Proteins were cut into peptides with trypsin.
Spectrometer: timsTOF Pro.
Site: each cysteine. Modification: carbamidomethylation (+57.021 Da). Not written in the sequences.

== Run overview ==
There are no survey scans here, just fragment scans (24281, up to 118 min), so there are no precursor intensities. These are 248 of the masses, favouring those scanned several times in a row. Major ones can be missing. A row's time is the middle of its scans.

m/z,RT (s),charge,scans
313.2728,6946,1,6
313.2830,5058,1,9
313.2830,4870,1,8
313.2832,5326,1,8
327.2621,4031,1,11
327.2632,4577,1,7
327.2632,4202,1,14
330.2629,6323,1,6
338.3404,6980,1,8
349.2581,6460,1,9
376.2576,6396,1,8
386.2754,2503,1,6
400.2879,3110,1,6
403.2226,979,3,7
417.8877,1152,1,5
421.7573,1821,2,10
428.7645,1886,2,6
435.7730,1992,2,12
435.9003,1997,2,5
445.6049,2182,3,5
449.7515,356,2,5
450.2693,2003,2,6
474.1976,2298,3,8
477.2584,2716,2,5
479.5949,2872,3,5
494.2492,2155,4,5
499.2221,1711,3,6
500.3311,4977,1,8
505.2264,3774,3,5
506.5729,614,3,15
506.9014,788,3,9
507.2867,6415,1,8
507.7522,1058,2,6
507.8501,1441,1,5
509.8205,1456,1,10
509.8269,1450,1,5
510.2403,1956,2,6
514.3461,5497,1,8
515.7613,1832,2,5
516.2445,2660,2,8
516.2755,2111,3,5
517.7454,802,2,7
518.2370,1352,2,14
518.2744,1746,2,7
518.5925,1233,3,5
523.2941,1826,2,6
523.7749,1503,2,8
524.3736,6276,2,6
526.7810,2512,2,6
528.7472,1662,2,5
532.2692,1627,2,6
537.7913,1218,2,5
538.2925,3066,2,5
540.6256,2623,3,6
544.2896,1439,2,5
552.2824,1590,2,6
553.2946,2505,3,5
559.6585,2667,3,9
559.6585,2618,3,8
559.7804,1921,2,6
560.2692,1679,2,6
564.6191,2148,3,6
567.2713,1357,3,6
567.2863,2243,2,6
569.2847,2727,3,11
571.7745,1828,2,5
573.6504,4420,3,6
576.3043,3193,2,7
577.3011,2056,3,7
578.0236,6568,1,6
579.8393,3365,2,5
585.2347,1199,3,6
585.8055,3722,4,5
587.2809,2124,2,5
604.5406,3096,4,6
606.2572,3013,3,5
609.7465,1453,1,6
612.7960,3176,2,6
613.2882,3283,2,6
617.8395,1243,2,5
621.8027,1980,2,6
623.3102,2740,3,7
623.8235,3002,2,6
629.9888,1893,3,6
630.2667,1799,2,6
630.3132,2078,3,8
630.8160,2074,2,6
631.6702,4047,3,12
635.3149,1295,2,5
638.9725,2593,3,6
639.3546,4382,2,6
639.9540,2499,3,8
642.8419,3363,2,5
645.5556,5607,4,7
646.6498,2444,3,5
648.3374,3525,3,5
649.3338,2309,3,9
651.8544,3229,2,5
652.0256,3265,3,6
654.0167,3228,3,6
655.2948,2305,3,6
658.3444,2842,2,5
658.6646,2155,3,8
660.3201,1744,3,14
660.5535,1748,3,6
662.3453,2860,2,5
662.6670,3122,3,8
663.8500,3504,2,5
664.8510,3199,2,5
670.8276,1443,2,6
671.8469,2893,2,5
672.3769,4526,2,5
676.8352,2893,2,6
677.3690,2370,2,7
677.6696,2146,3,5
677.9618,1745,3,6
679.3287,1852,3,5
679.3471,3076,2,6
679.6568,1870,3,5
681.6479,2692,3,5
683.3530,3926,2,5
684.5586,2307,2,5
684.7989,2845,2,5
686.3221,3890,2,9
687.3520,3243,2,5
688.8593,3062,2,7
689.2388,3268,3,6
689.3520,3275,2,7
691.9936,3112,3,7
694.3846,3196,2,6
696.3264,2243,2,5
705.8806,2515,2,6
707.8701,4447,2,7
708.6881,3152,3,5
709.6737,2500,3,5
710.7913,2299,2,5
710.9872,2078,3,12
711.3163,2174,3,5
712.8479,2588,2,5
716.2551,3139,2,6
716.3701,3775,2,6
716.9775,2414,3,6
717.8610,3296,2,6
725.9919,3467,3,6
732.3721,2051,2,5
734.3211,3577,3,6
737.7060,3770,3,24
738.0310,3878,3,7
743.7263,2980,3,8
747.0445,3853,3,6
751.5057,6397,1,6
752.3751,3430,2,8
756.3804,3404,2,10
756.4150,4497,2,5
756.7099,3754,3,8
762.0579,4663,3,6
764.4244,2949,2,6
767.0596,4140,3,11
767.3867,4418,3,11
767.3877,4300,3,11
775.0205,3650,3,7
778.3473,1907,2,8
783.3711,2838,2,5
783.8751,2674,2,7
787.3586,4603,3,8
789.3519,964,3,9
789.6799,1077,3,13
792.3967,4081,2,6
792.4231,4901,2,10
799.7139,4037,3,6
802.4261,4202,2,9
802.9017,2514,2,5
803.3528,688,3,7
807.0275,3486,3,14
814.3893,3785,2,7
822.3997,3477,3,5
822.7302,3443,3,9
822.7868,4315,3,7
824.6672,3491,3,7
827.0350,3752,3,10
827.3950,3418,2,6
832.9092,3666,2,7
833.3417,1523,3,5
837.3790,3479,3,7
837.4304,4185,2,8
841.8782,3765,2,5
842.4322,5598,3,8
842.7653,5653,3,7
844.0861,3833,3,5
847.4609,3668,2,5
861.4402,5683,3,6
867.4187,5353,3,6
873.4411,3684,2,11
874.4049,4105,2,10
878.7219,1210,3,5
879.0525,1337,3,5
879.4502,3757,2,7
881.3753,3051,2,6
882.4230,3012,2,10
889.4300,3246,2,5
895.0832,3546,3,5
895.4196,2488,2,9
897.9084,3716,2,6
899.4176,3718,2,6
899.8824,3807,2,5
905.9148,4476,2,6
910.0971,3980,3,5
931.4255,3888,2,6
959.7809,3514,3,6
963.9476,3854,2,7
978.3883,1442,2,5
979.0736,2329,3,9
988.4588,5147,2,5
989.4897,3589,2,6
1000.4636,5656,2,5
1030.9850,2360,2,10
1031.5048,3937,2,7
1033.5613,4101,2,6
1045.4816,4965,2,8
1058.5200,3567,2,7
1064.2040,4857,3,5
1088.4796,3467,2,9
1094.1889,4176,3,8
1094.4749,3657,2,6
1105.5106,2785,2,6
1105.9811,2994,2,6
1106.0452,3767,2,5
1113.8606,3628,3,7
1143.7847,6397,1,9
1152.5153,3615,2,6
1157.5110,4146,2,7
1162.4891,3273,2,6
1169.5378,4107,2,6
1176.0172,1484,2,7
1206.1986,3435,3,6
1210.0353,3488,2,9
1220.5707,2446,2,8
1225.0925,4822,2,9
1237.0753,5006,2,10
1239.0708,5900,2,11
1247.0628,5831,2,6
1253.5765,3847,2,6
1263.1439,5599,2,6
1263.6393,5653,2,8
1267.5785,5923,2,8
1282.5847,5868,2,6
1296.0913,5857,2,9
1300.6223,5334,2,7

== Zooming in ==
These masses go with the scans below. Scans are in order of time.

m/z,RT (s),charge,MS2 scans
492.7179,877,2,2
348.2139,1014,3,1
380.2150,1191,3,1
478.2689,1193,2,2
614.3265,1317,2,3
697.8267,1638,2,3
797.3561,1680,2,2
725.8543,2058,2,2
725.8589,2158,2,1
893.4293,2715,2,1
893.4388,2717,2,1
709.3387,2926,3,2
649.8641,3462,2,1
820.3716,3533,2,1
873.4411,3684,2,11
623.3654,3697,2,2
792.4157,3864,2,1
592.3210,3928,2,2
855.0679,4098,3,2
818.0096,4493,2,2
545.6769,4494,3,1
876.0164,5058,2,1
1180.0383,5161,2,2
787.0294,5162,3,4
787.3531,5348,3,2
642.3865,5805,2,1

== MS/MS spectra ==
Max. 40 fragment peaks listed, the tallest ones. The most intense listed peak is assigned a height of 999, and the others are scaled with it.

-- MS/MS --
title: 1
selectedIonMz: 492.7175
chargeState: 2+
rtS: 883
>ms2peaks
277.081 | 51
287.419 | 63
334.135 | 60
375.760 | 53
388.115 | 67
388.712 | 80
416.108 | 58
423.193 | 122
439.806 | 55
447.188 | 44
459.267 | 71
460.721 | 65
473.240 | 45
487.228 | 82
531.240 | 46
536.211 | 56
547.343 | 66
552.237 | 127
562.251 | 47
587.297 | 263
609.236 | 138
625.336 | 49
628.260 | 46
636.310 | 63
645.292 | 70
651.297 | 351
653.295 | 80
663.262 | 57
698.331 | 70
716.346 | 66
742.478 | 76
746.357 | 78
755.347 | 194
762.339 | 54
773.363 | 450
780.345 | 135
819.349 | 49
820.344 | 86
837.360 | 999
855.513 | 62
Matches:
#1 FGEVEM[+15.9949]EK, 99%
Annotation: 837.360 (y_7), 773.363 (y_7-CH4SO), 651.297 (y_5), 780.345 (y_6), 552.237 (y_4), 423.193 (y_3), 820.344 (y_7-NH3), 645.292 (b_6-CH4SO), 716.346 (y_6-CH4SO), 460.721 (parent-CH4SO^2+), 334.135 (b_3), 762.339 (y_6-H2O), 819.349 (y_7-H2O), 562.251 (b_5)

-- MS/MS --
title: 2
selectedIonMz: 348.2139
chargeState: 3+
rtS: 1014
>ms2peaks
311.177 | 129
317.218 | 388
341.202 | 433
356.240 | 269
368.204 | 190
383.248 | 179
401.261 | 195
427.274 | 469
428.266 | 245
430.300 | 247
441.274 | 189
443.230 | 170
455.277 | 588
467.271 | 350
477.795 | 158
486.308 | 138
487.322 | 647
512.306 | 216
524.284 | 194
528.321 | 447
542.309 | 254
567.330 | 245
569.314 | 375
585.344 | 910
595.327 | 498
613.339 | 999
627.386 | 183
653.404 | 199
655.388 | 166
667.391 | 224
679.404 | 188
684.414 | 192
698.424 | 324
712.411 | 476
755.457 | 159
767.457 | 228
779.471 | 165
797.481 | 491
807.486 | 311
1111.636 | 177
Matches:
#1 AVRGATGLGLK, 99%
Annotation: 613.339 (b_7), 585.344 (a_7), 487.322 (y_5), 455.277 (b_5), 595.327 (b_7-H2O), 427.274 (a_5), 317.218 (y_3), 698.424 (y_8-H2O), 430.300 (y_4), 477.795 (y_10-NH3^2+), 486.308 (y_10^2+)

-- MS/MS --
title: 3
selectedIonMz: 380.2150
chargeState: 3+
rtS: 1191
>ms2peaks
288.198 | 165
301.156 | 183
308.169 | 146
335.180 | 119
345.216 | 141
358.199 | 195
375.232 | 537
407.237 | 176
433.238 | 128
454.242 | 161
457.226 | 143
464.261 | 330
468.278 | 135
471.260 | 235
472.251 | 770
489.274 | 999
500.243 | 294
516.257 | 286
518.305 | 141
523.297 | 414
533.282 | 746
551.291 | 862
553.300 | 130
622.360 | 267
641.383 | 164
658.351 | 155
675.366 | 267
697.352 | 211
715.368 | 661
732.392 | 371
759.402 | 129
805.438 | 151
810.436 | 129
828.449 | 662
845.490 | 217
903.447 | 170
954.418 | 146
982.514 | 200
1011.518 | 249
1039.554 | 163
Matches:
#1 VGHIGSVNSLR, 99%
Annotation: 489.274 (y_4), 551.291 (b_6), 472.251 (y_4-NH3), 533.282 (b_6-H2O), 828.449 (y_8-NH3), 715.368 (y_7-NH3), 375.232 (y_3), 523.297 (a_6), 732.392 (y_7), 464.261 (b_5), 675.366 (y_6), 471.260 (y_4-H2O), 845.490 (y_8), 358.199 (y_3-NH3), 407.237 (b_4), 288.198 (y_2), 1039.554 (y_10), 658.351 (y_6-NH3), 308.169 (internal GHI)

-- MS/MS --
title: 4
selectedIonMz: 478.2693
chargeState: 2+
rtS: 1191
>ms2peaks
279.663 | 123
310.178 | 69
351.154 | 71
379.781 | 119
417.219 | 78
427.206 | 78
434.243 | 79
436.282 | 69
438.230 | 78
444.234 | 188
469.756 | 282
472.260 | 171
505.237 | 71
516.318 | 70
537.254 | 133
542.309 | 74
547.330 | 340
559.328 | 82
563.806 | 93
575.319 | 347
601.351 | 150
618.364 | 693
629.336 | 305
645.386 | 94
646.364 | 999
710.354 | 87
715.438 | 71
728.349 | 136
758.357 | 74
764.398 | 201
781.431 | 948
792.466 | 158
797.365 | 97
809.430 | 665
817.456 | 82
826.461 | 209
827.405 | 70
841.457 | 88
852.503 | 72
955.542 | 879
Matches:
#1 RFGTLAYK, 30%
#2 something else, 70%
Annotation: 646.364 (b_6), 781.431 (y_7-H2O), 955.542 (parent), 809.430 (b_7), 575.319 (b_5), 629.336 (b_6-NH3), 469.756 (parent-NH3^2+), 444.234 (b_4-H2O), 310.178 (y_2)

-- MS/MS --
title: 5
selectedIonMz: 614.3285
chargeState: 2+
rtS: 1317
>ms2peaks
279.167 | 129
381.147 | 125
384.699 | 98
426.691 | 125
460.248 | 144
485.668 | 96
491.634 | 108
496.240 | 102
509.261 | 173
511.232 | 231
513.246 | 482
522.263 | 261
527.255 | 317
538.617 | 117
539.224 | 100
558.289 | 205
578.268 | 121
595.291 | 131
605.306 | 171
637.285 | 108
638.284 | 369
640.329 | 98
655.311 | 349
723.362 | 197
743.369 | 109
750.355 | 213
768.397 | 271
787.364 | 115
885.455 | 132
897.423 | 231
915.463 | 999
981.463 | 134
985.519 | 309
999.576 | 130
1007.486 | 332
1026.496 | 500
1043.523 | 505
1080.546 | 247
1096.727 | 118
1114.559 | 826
Matches:
#1 LAQFLQNHEK, 99%
Annotation: 915.463 (y_7), 1114.559 (y_9), 1043.523 (y_8), 1026.496 (y_8-NH3), 638.284 (y_5-NH3), 655.311 (y_5), 527.255 (y_4), 768.397 (y_6), 522.263 (y_8^2+), 460.248 (b_4), 381.147 (internal NHE), 384.699 (y_6^2+)

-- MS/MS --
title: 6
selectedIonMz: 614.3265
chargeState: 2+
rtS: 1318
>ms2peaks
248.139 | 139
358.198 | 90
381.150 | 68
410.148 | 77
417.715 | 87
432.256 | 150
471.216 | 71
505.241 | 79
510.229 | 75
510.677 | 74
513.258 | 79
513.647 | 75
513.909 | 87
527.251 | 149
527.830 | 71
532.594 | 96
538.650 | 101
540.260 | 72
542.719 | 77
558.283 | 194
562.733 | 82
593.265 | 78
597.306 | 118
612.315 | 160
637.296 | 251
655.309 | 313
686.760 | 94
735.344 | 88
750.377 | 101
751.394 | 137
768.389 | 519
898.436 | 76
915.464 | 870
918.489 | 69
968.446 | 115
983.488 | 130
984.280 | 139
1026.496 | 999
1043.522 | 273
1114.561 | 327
Same precursor as scan 5 and at about the same time. Shared peaks include that scan's y_4, y_5, y_6, y_7, y_8 and y_9.
Matches:
#1 LAQFLQNHEK, 99%
Annotation: 1026.496 (y_8-NH3), 915.464 (y_7), 768.389 (y_6), 1114.561 (y_9), 655.309 (y_5), 1043.522 (y_8), 637.296 (y_5-H2O), 527.251 (y_4), 750.377 (y_6-H2O), 513.258 (y_8-H2O^2+), 898.436 (y_7-NH3), 510.229 (y_4-NH3), 381.150 (internal NHE)

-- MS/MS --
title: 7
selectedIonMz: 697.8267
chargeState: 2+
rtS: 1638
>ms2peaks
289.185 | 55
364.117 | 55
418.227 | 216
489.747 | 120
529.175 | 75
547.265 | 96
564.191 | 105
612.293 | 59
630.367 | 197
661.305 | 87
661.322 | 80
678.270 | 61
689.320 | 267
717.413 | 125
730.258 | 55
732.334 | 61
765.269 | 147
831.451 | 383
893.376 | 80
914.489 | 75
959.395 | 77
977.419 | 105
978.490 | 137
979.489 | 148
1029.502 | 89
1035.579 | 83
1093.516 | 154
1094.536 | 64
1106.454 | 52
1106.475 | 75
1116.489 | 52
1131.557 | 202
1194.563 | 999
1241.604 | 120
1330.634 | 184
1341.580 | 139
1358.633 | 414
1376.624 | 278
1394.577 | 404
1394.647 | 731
Matches:
#1 AETDM[+15.9949]NSLVEAAK, 99%
Annotation: 1194.563 (y_11), 1394.647 (parent), 831.451 (y_8), 689.320 (parent-NH3^2+), 418.227 (y_4), 1093.516 (y_10), 979.489 (y_9 isotope), 765.269 (b_7), 978.490 (y_9), 717.413 (y_7), 489.747 (y_9^2+), 977.419 (b_9), 564.191 (b_5), 547.265 (y_10^2+), 914.489 (y_9-CH4SO), 1106.475 (b_10), 364.117 (internal TDM[+15.9949]), 289.185 (y_3)

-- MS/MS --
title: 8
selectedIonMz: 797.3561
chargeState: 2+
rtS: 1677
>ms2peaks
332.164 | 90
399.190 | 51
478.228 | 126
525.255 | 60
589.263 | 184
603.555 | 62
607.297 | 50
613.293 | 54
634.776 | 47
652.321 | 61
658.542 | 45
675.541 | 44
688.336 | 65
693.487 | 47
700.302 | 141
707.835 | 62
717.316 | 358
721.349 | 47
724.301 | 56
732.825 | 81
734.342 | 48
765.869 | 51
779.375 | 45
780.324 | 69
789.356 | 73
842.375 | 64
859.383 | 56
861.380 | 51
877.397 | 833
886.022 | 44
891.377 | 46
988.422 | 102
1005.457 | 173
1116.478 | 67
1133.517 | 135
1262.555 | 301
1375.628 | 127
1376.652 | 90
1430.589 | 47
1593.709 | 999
Matches:
#1 M[+15.9949]ALEQQPENENFK, 90%
Annotation: 1593.709 (parent), 877.397 (y_7), 717.316 (b_6), 1262.555 (y_10), 589.263 (b_5), 1005.457 (y_8), 700.302 (b_6-NH3), 1133.517 (y_9), 1375.628 (y_11), 988.422 (y_8-NH3), 332.164 (b_3), 1116.478 (y_9-NH3), 688.336 (y_11^2+), 859.383 (y_7-H2O), 1430.589 (b_12-NH3)

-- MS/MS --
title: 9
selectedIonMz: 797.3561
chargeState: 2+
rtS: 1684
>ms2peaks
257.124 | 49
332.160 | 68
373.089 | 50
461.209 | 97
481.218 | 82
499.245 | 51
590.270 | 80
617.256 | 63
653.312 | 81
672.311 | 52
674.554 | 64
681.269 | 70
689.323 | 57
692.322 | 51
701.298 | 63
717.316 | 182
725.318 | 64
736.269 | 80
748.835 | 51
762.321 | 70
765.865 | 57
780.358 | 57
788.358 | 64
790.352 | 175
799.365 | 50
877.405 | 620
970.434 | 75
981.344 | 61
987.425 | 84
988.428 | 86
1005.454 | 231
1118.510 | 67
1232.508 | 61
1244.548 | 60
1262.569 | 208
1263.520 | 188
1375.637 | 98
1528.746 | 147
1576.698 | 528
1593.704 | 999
Same precursor as scan 8 and at about the same time. Shared peaks include scan 8's b_3, b_6, y_7, y_8, y_10 and y_11.
Matches:
#1 M[+15.9949]ALEQQPENENFK, 99%
Annotation: 1593.704 (parent), 877.405 (y_7), 1005.454 (y_8), 1262.569 (y_10), 717.316 (b_6), 1375.637 (y_11), 461.209 (b_4), 988.428 (y_8-NH3), 332.160 (b_3), 788.358 (parent-H2O^2+), 1244.548 (y_10-H2O), 689.323 (a_6), 780.358 (y_6), 499.245 (internal LEQQ)

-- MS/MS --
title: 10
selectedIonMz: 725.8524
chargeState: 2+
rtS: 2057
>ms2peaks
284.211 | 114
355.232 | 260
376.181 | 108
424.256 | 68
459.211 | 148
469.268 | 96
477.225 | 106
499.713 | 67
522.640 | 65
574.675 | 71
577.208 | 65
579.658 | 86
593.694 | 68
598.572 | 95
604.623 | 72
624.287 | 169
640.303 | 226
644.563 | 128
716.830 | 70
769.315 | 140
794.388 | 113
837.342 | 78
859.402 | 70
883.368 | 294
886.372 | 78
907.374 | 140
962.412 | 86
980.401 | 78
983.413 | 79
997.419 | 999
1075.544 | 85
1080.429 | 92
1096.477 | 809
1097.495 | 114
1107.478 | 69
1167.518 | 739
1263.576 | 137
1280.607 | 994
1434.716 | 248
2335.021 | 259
Matches:
#1 AVLAVNNEYTNN[+0.9840]K, 60%
#2 AVLAVNNEYTN[+0.9840]NK, 40%
The peaks do not settle the modification site.
Annotation, assuming the first: 997.419 (y_8), 1280.607 (y_11), 1096.477 (y_9), 1167.518 (y_10), 883.368 (y_7), 355.232 (b_4), 640.303 (y_5), 459.211 (y_4-H2O), 1263.576 (y_11-NH3), 794.388 (b_8-NH3), 376.181 (y_3), 477.225 (y_4), 1075.544 (b_10), 980.401 (y_8-NH3)

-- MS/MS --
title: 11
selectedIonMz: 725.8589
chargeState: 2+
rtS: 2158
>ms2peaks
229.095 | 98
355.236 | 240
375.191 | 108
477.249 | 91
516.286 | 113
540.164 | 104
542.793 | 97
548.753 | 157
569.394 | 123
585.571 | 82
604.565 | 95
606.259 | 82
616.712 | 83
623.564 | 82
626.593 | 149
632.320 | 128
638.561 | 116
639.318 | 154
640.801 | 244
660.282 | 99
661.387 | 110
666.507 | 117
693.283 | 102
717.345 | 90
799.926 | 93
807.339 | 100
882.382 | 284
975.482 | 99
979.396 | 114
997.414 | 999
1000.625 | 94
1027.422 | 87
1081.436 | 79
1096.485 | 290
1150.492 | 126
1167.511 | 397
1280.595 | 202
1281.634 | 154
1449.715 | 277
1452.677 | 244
Matches:
#1 AVLAVN[+0.9840]NEYTNNK, 95%
Annotation: 997.414 (y_8), 1167.511 (y_10), 1096.485 (y_9), 882.382 (y_7), 640.801 (y_11^2+), 355.236 (b_4), 1280.595 (y_11), 548.753 (y_9^2+), 639.318 (y_5), 1150.492 (y_10-NH3), 979.396 (y_8-H2O), 375.191 (y_3), 975.482 (b_9), 717.345 (parent-NH3^2+)

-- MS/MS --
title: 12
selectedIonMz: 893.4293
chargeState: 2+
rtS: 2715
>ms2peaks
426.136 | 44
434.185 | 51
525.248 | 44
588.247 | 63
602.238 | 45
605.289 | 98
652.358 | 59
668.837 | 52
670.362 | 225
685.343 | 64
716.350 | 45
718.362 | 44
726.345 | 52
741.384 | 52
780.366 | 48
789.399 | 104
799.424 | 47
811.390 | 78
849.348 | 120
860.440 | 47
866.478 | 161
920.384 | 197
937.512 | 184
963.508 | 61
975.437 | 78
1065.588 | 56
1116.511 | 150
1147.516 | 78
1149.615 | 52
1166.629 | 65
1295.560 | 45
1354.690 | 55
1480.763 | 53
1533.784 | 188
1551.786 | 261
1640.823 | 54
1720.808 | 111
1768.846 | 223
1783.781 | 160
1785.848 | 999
Matches:
#1 LNWKQPVAGATADQASE, 99%
Annotation: 1551.786 (b_15), 670.362 (b_5), 920.384 (y_10), 1533.784 (b_15-H2O), 937.512 (b_8), 866.478 (b_7), 1116.511 (y_12), 849.348 (y_9), 811.390 (b_16-NH3^2+), 1166.629 (b_11), 652.358 (b_5-H2O), 1065.588 (b_10), 1480.763 (b_14), 1149.615 (b_11-NH3), 434.185 (y_4), 602.238 (y_6-H2O)

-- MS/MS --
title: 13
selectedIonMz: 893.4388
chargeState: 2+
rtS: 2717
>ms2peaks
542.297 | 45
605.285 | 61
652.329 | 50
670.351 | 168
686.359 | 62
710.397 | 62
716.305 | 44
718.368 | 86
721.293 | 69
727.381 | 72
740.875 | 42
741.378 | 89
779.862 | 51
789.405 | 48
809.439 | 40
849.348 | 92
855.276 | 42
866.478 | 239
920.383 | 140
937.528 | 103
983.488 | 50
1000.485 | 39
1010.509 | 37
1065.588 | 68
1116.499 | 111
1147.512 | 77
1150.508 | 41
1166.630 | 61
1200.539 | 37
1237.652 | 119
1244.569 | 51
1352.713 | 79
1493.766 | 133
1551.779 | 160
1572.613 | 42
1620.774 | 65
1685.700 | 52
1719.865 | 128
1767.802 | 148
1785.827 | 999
The same precursor as scan 12 and at about the same time. Shared peaks include that scan's b_7, b_8, b_10, b_11, b_15, y_9, y_10 and y_12.
Matches:
#1 LNWKQPVAGATADQASE, 99%
Annotation: 866.478 (b_7), 670.351 (b_5), 1551.779 (b_15), 920.383 (y_10), 1237.652 (b_12), 1116.499 (y_12), 937.528 (b_8), 849.348 (y_9), 1352.713 (b_13), 721.293 (y_7), 1065.588 (b_10), 1620.774 (b_16-H2O), 1166.630 (b_11), 1244.569 (y_13), 779.862 (y_15^2+), 542.297 (b_4), 740.875 (b_14^2+)

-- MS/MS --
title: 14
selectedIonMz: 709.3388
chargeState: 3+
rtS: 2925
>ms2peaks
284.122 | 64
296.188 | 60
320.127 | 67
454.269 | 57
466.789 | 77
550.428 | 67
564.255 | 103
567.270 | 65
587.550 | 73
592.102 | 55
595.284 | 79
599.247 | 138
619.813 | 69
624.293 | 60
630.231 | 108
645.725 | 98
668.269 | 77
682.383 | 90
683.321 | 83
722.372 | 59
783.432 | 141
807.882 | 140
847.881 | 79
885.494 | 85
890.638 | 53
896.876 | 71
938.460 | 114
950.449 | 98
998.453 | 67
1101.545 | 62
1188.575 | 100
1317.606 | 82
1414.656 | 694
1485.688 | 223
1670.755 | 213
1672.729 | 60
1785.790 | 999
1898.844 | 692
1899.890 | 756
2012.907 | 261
Matches:
#1 INLN[+0.9840]GGAAPESGCTTDLIGHK, 65%
#2 IN[+0.9840]LNGGAAPESGCTTDLIGHK, 20%
#3 something else, 15%
The peaks do not settle the modification site.
Annotation, assuming the first: 1785.790 (y_18), 1414.656 (y_13), 1898.844 (y_19), 2012.907 (y_20), 1485.688 (y_14), 1670.755 (y_17), 783.432 (y_7), 938.460 (b_10), 1188.575 (y_11), 682.383 (y_6), 1317.606 (y_12), 998.453 (y_20-NH3^2+), 1101.545 (y_10), 624.293 (b_7-NH3), 1672.729 (b_17), 454.269 (y_4)

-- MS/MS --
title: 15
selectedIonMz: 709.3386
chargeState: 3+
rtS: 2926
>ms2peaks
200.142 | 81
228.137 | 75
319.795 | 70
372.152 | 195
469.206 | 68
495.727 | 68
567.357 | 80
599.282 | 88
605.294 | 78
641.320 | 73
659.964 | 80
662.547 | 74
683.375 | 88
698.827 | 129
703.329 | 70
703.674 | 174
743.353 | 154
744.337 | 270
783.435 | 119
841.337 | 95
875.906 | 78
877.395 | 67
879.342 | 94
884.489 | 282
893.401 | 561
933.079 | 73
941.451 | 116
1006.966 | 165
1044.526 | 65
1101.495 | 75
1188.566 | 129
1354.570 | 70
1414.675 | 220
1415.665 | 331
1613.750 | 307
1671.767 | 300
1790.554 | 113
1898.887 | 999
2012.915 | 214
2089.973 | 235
Matches:
#1 INLN[+0.9840]GGAAPESGCTTDLIGHK, 85%
#2 something else, 15%
Annotation: 1898.887 (y_19), 893.401 (y_18^2+), 1613.750 (y_16), 884.489 (y_8), 1414.675 (y_13), 2012.915 (y_20), 703.674 (parent-NH3^3+), 1006.966 (y_20^2+), 743.353 (y_14^2+), 698.827 (y_13-H2O^2+), 1188.566 (y_11), 783.435 (y_7), 941.451 (y_19-NH3^2+), 200.142 (a_2), 567.357 (y_5), 228.137 (b_2), 641.320 (b_7), 703.329 (parent-H2O^3+), 1044.526 (y_9)

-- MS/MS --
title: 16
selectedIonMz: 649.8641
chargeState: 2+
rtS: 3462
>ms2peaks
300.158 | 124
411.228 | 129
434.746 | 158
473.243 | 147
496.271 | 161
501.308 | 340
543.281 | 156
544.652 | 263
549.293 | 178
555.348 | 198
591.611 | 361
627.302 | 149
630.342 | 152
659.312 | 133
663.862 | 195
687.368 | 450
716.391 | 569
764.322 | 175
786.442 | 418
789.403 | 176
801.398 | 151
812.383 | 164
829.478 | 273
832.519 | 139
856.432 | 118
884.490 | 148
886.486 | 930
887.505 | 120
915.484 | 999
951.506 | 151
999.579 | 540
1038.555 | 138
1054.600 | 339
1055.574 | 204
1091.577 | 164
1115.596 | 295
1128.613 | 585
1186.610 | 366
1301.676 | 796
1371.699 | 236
Matches:
#1 GIELGLSGNITPK, 99%
Annotation: 886.486 (y_9), 1128.613 (y_11), 716.391 (y_7), 999.579 (y_10), 829.478 (y_8), 1055.574 (b_11), 434.746 (y_9-H2O^2+), 1038.555 (b_11-NH3), 300.158 (b_3)

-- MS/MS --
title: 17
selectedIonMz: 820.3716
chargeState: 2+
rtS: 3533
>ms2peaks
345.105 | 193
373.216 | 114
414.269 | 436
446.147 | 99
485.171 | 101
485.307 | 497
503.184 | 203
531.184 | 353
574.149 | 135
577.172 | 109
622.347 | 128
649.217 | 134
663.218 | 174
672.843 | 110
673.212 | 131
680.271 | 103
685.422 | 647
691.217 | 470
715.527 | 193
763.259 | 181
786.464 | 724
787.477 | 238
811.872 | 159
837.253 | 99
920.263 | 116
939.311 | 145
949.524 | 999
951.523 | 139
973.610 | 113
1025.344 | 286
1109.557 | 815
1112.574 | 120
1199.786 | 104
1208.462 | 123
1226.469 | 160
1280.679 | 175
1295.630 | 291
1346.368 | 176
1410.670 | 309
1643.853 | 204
Matches:
#1 NDDWCYTSIAPVAK, 99%
Annotation: 949.524 (y_9), 1109.557 (y_10), 786.464 (y_8), 685.422 (y_7), 485.307 (y_5), 691.217 (b_5), 414.269 (y_4), 531.184 (b_4), 1410.670 (y_12), 1295.630 (y_11), 1025.344 (b_8-NH3), 503.184 (a_4), 345.105 (b_3), 663.218 (a_5), 1226.469 (b_10), 811.872 (parent-NH3^2+), 673.212 (b_5-H2O), 1208.462 (b_10-H2O), 577.172 (internal DDWC), 837.253 (b_6-NH3)

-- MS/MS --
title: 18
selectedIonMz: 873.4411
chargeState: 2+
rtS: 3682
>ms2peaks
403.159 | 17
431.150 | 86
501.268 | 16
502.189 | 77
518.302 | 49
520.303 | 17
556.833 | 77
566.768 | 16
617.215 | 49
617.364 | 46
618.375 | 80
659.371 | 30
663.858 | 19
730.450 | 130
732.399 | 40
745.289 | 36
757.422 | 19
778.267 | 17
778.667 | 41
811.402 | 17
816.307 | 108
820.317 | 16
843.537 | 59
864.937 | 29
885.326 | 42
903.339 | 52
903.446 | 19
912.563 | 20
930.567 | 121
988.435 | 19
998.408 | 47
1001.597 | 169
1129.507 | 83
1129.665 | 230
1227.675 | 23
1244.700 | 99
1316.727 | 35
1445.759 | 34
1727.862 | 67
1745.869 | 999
Matches: no peptide assigned

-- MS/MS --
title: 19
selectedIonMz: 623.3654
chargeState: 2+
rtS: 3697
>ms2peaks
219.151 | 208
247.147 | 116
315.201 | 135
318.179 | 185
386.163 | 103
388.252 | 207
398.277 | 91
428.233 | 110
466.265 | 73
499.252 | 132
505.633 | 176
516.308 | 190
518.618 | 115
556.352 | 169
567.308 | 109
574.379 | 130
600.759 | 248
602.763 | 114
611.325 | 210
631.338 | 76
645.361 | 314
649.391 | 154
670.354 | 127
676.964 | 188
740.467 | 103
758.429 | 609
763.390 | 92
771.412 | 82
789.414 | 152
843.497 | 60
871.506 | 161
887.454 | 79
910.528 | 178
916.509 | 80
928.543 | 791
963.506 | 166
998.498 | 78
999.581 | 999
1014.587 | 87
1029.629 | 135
Matches:
#1 VFAGLLEQGAIK, 99%
Annotation: 999.581 (y_10), 928.543 (y_9), 758.429 (y_7), 645.361 (y_6), 219.151 (a_2), 388.252 (y_4), 516.308 (y_5), 318.179 (b_3), 910.528 (y_9-H2O), 871.506 (y_8), 247.147 (b_2), 386.163 (internal EQGA)

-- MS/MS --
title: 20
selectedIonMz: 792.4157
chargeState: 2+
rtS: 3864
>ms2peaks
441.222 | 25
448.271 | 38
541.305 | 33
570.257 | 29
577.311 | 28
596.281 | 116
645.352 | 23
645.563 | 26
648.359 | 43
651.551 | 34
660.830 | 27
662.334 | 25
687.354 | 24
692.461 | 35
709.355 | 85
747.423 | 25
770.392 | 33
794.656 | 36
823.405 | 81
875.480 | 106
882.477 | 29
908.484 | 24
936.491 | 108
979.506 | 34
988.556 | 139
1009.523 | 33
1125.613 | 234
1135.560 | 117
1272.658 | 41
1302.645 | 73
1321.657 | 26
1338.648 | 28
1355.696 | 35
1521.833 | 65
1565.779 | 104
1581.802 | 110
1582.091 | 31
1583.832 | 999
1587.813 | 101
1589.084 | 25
Matches:
#1 [-17.0265]-QIAYHLNIAETTVK, 99%
Annotation: 1583.832 (parent), 1125.613 (y_10), 988.556 (y_9), 596.281 (b_5), 936.491 (b_8), 875.480 (y_8), 709.355 (b_6), 823.405 (b_7), 648.359 (y_6), 448.271 (y_4), 1338.648 (b_12), 577.311 (y_5), 660.830 (b_12-H2O^2+), 1321.657 (b_12-NH3), 441.222 (b_4-H2O), 908.484 (a_8)

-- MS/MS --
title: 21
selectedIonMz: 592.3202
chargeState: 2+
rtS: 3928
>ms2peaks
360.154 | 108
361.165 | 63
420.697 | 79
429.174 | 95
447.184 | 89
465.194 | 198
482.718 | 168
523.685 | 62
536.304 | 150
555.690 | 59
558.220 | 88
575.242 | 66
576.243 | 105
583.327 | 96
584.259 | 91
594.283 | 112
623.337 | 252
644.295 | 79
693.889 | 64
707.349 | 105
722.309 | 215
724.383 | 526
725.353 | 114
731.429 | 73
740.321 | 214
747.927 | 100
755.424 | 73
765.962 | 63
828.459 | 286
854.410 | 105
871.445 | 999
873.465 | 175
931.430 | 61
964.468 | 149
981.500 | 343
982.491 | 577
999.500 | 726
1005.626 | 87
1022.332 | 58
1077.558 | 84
Matches:
#1 ALQFTSEFLK, 99%
Annotation: 871.445 (y_7), 999.500 (y_8), 982.491 (y_8-NH3), 724.383 (y_6), 981.500 (y_8-H2O), 623.337 (y_5), 465.194 (internal FTSE), 536.304 (y_4), 707.349 (y_6-NH3), 854.410 (y_7-NH3)

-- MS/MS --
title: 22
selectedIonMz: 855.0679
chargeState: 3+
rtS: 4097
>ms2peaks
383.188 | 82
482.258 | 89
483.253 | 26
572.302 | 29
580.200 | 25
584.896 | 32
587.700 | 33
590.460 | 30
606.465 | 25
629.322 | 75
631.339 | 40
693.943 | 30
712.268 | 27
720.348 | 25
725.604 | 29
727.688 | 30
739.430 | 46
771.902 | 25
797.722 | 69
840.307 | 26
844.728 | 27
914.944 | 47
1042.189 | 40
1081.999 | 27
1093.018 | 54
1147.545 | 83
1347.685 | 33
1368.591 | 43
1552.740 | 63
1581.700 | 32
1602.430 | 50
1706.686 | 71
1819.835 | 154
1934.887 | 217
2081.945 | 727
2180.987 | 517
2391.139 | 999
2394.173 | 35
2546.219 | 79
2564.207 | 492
Matches:
#1 GDPIVFDTDEQPRFGCTPEALAK, 90%
Annotation: 2391.139 (y_21), 2081.945 (y_18), 2180.987 (y_19), 1934.887 (y_17), 1819.835 (y_16), 482.258 (b_5), 1147.545 (y_20^2+), 383.188 (b_4), 629.322 (b_6), 797.722 (y_21^3+), 572.302 (internal PIVFD), 1081.999 (y_19-H2O^2+)

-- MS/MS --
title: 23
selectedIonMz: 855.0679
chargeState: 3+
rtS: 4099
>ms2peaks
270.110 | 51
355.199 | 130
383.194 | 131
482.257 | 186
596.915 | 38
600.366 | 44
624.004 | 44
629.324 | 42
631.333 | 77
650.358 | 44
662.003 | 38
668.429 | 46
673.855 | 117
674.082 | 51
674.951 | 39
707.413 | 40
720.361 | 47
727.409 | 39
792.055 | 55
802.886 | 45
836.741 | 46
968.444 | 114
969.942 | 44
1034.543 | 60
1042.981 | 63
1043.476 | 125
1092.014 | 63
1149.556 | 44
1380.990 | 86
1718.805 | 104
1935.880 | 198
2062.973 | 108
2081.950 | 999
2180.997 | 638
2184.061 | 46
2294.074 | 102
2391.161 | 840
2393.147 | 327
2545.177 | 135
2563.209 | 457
Same precursor as scan 22 and at about the same time. Shared peaks include that scan's b_4, b_5, b_6, y_18, y_19 and y_21.
Matches:
#1 GDPIVFDTDEQPRFGCTPEALAK, 90%
Annotation: 2081.950 (y_18), 2391.161 (y_21), 2180.997 (y_19), 2563.209 (parent), 1935.880 (b_17), 482.257 (b_5), 383.194 (b_4), 355.199 (a_4), 673.855 (y_12^2+), 968.444 (b_17^2+), 1718.805 (y_15), 2294.074 (y_20), 270.110 (b_3), 629.324 (b_6)

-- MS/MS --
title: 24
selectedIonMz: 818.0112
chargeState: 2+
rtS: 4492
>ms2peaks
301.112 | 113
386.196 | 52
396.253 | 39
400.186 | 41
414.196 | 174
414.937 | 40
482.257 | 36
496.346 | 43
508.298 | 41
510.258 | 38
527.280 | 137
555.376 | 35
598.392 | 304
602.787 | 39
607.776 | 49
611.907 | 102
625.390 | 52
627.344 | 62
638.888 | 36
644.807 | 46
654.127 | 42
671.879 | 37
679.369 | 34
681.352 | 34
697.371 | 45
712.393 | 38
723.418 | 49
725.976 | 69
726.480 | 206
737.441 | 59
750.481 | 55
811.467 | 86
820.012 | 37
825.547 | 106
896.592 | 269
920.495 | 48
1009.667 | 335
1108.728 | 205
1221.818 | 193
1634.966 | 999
Matches:
#1 NADLIVLAVKPQLLK, 99%
Annotation: 1009.667 (y_9), 598.392 (y_5), 896.592 (y_8), 726.480 (y_6), 1108.728 (y_10), 1221.818 (y_11), 414.196 (b_4), 527.280 (b_5), 301.112 (b_3), 825.547 (y_7), 510.258 (b_5-NH3)

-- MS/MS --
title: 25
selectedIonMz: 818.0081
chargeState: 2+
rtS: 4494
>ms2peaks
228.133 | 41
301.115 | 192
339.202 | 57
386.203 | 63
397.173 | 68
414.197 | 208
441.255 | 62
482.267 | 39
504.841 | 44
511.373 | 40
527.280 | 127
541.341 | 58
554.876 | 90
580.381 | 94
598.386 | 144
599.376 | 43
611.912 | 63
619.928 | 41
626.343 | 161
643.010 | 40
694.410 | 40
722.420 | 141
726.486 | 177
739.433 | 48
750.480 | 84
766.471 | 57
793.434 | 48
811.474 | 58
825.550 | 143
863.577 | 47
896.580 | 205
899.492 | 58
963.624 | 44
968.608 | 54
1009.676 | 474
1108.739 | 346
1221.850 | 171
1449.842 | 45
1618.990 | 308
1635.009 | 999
The same precursor as scan 24 and at about the same time. Shared peaks include scan 24's b_4, b_5, y_5, y_6, y_7, y_8, y_9 and y_10.
Matches:
#1 NADLIVLAVKPQLLK, 99%
Annotation: 1635.009 (parent), 1009.676 (y_9), 1108.739 (y_10), 414.197 (b_4), 896.580 (y_8), 301.115 (b_3), 726.486 (y_6), 626.343 (b_6), 598.386 (y_5), 825.550 (y_7), 527.280 (b_5), 554.876 (y_10^2+), 397.173 (b_4-NH3), 386.203 (a_4), 339.202 (internal PQL), 793.434 (b_8-NH3), 739.433 (b_7)

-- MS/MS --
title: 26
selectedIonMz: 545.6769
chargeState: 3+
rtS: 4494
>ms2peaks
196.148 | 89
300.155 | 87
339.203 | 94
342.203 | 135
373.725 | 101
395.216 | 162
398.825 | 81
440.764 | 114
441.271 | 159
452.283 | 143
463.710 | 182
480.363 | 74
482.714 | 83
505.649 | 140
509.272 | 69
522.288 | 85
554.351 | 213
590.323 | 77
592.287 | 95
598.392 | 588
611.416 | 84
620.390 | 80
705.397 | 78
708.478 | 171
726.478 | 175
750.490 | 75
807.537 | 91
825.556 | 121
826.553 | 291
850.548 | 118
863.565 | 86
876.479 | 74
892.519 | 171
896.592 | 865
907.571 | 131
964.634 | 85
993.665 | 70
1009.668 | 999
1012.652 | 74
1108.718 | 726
The same neutral mass as scan 24, in a different charge state and at about the same time. The peaks in common include scan 24's y_5, y_6, y_7, y_8 and y_9.
Matches:
#1 NADLIVLAVKPQLLK, 90%
Annotation: 1009.668 (y_9), 896.592 (y_8), 598.392 (y_5), 726.478 (y_6), 892.519 (b_9-NH3), 441.271 (internal DLIV), 452.283 (internal PQLL), 342.203 (internal DLI), 825.556 (y_7), 339.203 (internal PQL), 300.155 (internal ADL), 611.416 (y_11^2+), 509.272 (b_5-H2O)

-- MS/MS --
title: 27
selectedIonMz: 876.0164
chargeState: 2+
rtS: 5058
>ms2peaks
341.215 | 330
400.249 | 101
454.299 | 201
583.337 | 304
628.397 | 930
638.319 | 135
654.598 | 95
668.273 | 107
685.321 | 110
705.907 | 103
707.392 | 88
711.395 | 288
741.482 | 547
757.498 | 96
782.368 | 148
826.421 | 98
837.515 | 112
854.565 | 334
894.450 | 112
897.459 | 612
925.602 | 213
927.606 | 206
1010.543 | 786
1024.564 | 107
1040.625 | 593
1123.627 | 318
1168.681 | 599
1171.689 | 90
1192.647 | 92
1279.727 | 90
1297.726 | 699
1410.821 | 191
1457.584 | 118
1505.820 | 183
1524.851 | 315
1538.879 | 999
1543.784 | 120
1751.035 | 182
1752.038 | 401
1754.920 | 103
Matches:
#1 LVQIEQDAIIPLASIK, 99%
Annotation: 1538.879 (y_14), 628.397 (y_6), 1010.543 (b_9), 1297.726 (y_12), 897.459 (b_8), 1168.681 (y_11), 1040.625 (y_10), 741.482 (y_7), 854.565 (y_8), 341.215 (b_3), 1123.627 (b_10), 583.337 (b_5), 711.395 (b_6), 925.602 (y_9), 454.299 (b_4), 1410.821 (y_13), 705.907 (y_13^2+), 400.249 (y_4-H2O), 826.421 (b_7), 1279.727 (y_12-H2O)

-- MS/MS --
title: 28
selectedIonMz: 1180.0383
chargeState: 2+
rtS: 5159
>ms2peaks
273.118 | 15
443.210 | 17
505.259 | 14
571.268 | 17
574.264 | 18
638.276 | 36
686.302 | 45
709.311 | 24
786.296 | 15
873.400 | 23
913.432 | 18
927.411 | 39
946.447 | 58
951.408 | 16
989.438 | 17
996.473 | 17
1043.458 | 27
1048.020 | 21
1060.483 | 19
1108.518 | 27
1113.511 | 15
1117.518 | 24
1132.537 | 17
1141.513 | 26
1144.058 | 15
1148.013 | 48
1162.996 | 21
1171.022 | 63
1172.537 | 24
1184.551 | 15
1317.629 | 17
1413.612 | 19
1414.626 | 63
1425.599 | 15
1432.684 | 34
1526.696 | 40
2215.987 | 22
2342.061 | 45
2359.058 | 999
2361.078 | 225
Matches:
#1 GSGAGIQDFINGTVDFAASDAAM[+15.9949]K, 90%
Annotation: 2359.058 (parent), 1171.022 (parent-H2O^2+), 1414.626 (b_15-H2O), 946.447 (b_10), 686.302 (b_8), 1526.696 (y_15), 927.411 (y_9), 638.276 (y_6), 1043.458 (b_11-NH3), 1141.513 (y_11), 709.311 (y_7), 1117.518 (b_12), 1060.483 (b_11), 1413.612 (y_14), 571.268 (b_7), 1317.629 (b_14), 273.118 (b_4)

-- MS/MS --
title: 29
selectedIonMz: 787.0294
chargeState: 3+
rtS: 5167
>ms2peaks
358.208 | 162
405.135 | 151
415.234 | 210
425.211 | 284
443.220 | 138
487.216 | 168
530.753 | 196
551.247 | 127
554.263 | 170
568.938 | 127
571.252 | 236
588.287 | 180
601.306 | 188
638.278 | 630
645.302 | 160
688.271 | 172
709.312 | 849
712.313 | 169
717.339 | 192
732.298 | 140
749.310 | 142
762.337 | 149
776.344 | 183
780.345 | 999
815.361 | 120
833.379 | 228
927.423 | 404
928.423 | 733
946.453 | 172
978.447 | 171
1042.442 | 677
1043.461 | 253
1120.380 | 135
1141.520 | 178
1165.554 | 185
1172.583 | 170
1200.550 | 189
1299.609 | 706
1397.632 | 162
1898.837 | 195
Same neutral mass as scan 28, in a different charge state and at about the same time. The peaks in common include scan 28's b_10, y_6, y_7, y_9 and y_11.
Matches:
#1 GSGAGIQDFINGTVDFAASDAAM[+15.9949]K, 90%
Annotation: 780.345 (y_8), 709.312 (y_7), 1299.609 (y_13), 1042.442 (y_10), 638.278 (y_6), 927.423 (y_9), 425.211 (b_6-H2O), 1043.461 (b_11-NH3), 571.252 (y_11^2+), 833.379 (b_9), 1898.837 (y_18-H2O), 1200.550 (b_13-H2O), 1141.520 (y_11), 946.453 (b_10), 978.447 (y_10-CH4SO), 554.263 (b_7-NH3), 762.337 (y_8-H2O), 443.220 (b_6), 551.247 (y_5), 815.361 (b_9-H2O)

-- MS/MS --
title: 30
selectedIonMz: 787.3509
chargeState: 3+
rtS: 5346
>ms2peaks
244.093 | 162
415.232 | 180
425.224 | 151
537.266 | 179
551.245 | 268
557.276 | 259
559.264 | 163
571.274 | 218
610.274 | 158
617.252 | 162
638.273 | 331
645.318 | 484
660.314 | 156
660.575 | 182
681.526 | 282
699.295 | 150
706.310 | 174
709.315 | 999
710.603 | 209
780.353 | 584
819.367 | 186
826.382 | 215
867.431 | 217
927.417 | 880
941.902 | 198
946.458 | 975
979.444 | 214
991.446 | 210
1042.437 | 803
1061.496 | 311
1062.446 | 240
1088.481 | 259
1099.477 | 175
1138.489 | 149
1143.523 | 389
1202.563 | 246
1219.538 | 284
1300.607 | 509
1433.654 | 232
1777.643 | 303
Compared with scan 29, the neutral mass is about 0.96 Da heavier. Shared peaks include scan 29's b_10, y_5, y_6, y_7, y_8, y_9 and y_10.
Matches:
#1 GSGAGIQDFIN[+0.9840]GTVDFAASDAAM[+15.9949]K, 75%
#2 something else, 25%
Annotation: 709.315 (y_7), 946.458 (b_10), 927.417 (y_9), 1042.437 (y_10), 780.353 (y_8), 1300.607 (b_14-H2O), 645.318 (y_7-CH4SO), 1143.523 (y_23-NH3^2+), 638.273 (y_6), 1061.496 (b_11), 1219.538 (b_13), 551.245 (y_5), 1433.654 (b_15), 571.274 (b_7), 1099.477 (y_22-H2O^2+), 244.093 (internal QD), 699.295 (y_14-NH3^2+)

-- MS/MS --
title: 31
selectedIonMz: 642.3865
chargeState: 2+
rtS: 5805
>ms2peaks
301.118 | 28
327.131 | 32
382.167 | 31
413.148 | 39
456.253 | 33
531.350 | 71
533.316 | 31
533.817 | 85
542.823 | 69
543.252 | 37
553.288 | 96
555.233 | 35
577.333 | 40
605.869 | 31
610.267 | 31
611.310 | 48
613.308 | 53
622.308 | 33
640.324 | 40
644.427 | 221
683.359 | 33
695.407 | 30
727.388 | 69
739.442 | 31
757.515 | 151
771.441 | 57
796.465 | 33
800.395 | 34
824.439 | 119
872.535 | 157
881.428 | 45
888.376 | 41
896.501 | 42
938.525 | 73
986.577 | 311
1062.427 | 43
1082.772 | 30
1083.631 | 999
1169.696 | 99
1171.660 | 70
Matches:
#1 LSPNDLISALLK, 99%
Annotation: 1083.631 (y_10), 986.577 (y_9), 644.427 (y_6), 872.535 (y_8), 757.515 (y_7), 531.350 (y_5), 640.324 (b_6), 622.308 (b_6-H2O), 533.316 (y_10-H2O^2+)

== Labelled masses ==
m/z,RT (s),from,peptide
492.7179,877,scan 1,FGEVEM[+15.9949]EK
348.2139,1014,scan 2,AVRGATGLGLK
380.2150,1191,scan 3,VGHIGSVNSLR
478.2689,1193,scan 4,RFGTLAYK (only a guess)
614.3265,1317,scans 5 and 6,LAQFLQNHEK
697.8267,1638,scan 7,AETDM[+15.9949]NSLVEAAK
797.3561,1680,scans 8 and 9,M[+15.9949]ALEQQPENENFK
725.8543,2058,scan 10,AVLAVNNEYTNN[+0.9840]K (site uncertain)
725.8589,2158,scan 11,AVLAVN[+0.9840]NEYTNNK
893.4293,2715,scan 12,LNWKQPVAGATADQASE
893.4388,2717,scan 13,LNWKQPVAGATADQASE
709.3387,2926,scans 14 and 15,INLN[+0.9840]GGAAPESGCTTDLIGHK
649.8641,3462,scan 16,GIELGLSGNITPK
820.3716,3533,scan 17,NDDWCYTSIAPVAK
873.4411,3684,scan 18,unassigned
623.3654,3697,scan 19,VFAGLLEQGAIK
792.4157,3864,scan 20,[-17.0265]-QIAYHLNIAETTVK
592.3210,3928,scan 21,ALQFTSEFLK
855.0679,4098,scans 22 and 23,GDPIVFDTDEQPRFGCTPEALAK
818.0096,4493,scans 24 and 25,NADLIVLAVKPQLLK
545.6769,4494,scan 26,NADLIVLAVKPQLLK
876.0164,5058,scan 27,LVQIEQDAIIPLASIK
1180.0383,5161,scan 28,GSGAGIQDFINGTVDFAASDAAM[+15.9949]K
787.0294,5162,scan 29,GSGAGIQDFINGTVDFAASDAAM[+15.9949]K
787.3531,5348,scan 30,GSGAGIQDFIN[+0.9840]GTVDFAASDAAM[+15.9949]K (uncertain)
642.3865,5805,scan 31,LSPNDLISALLK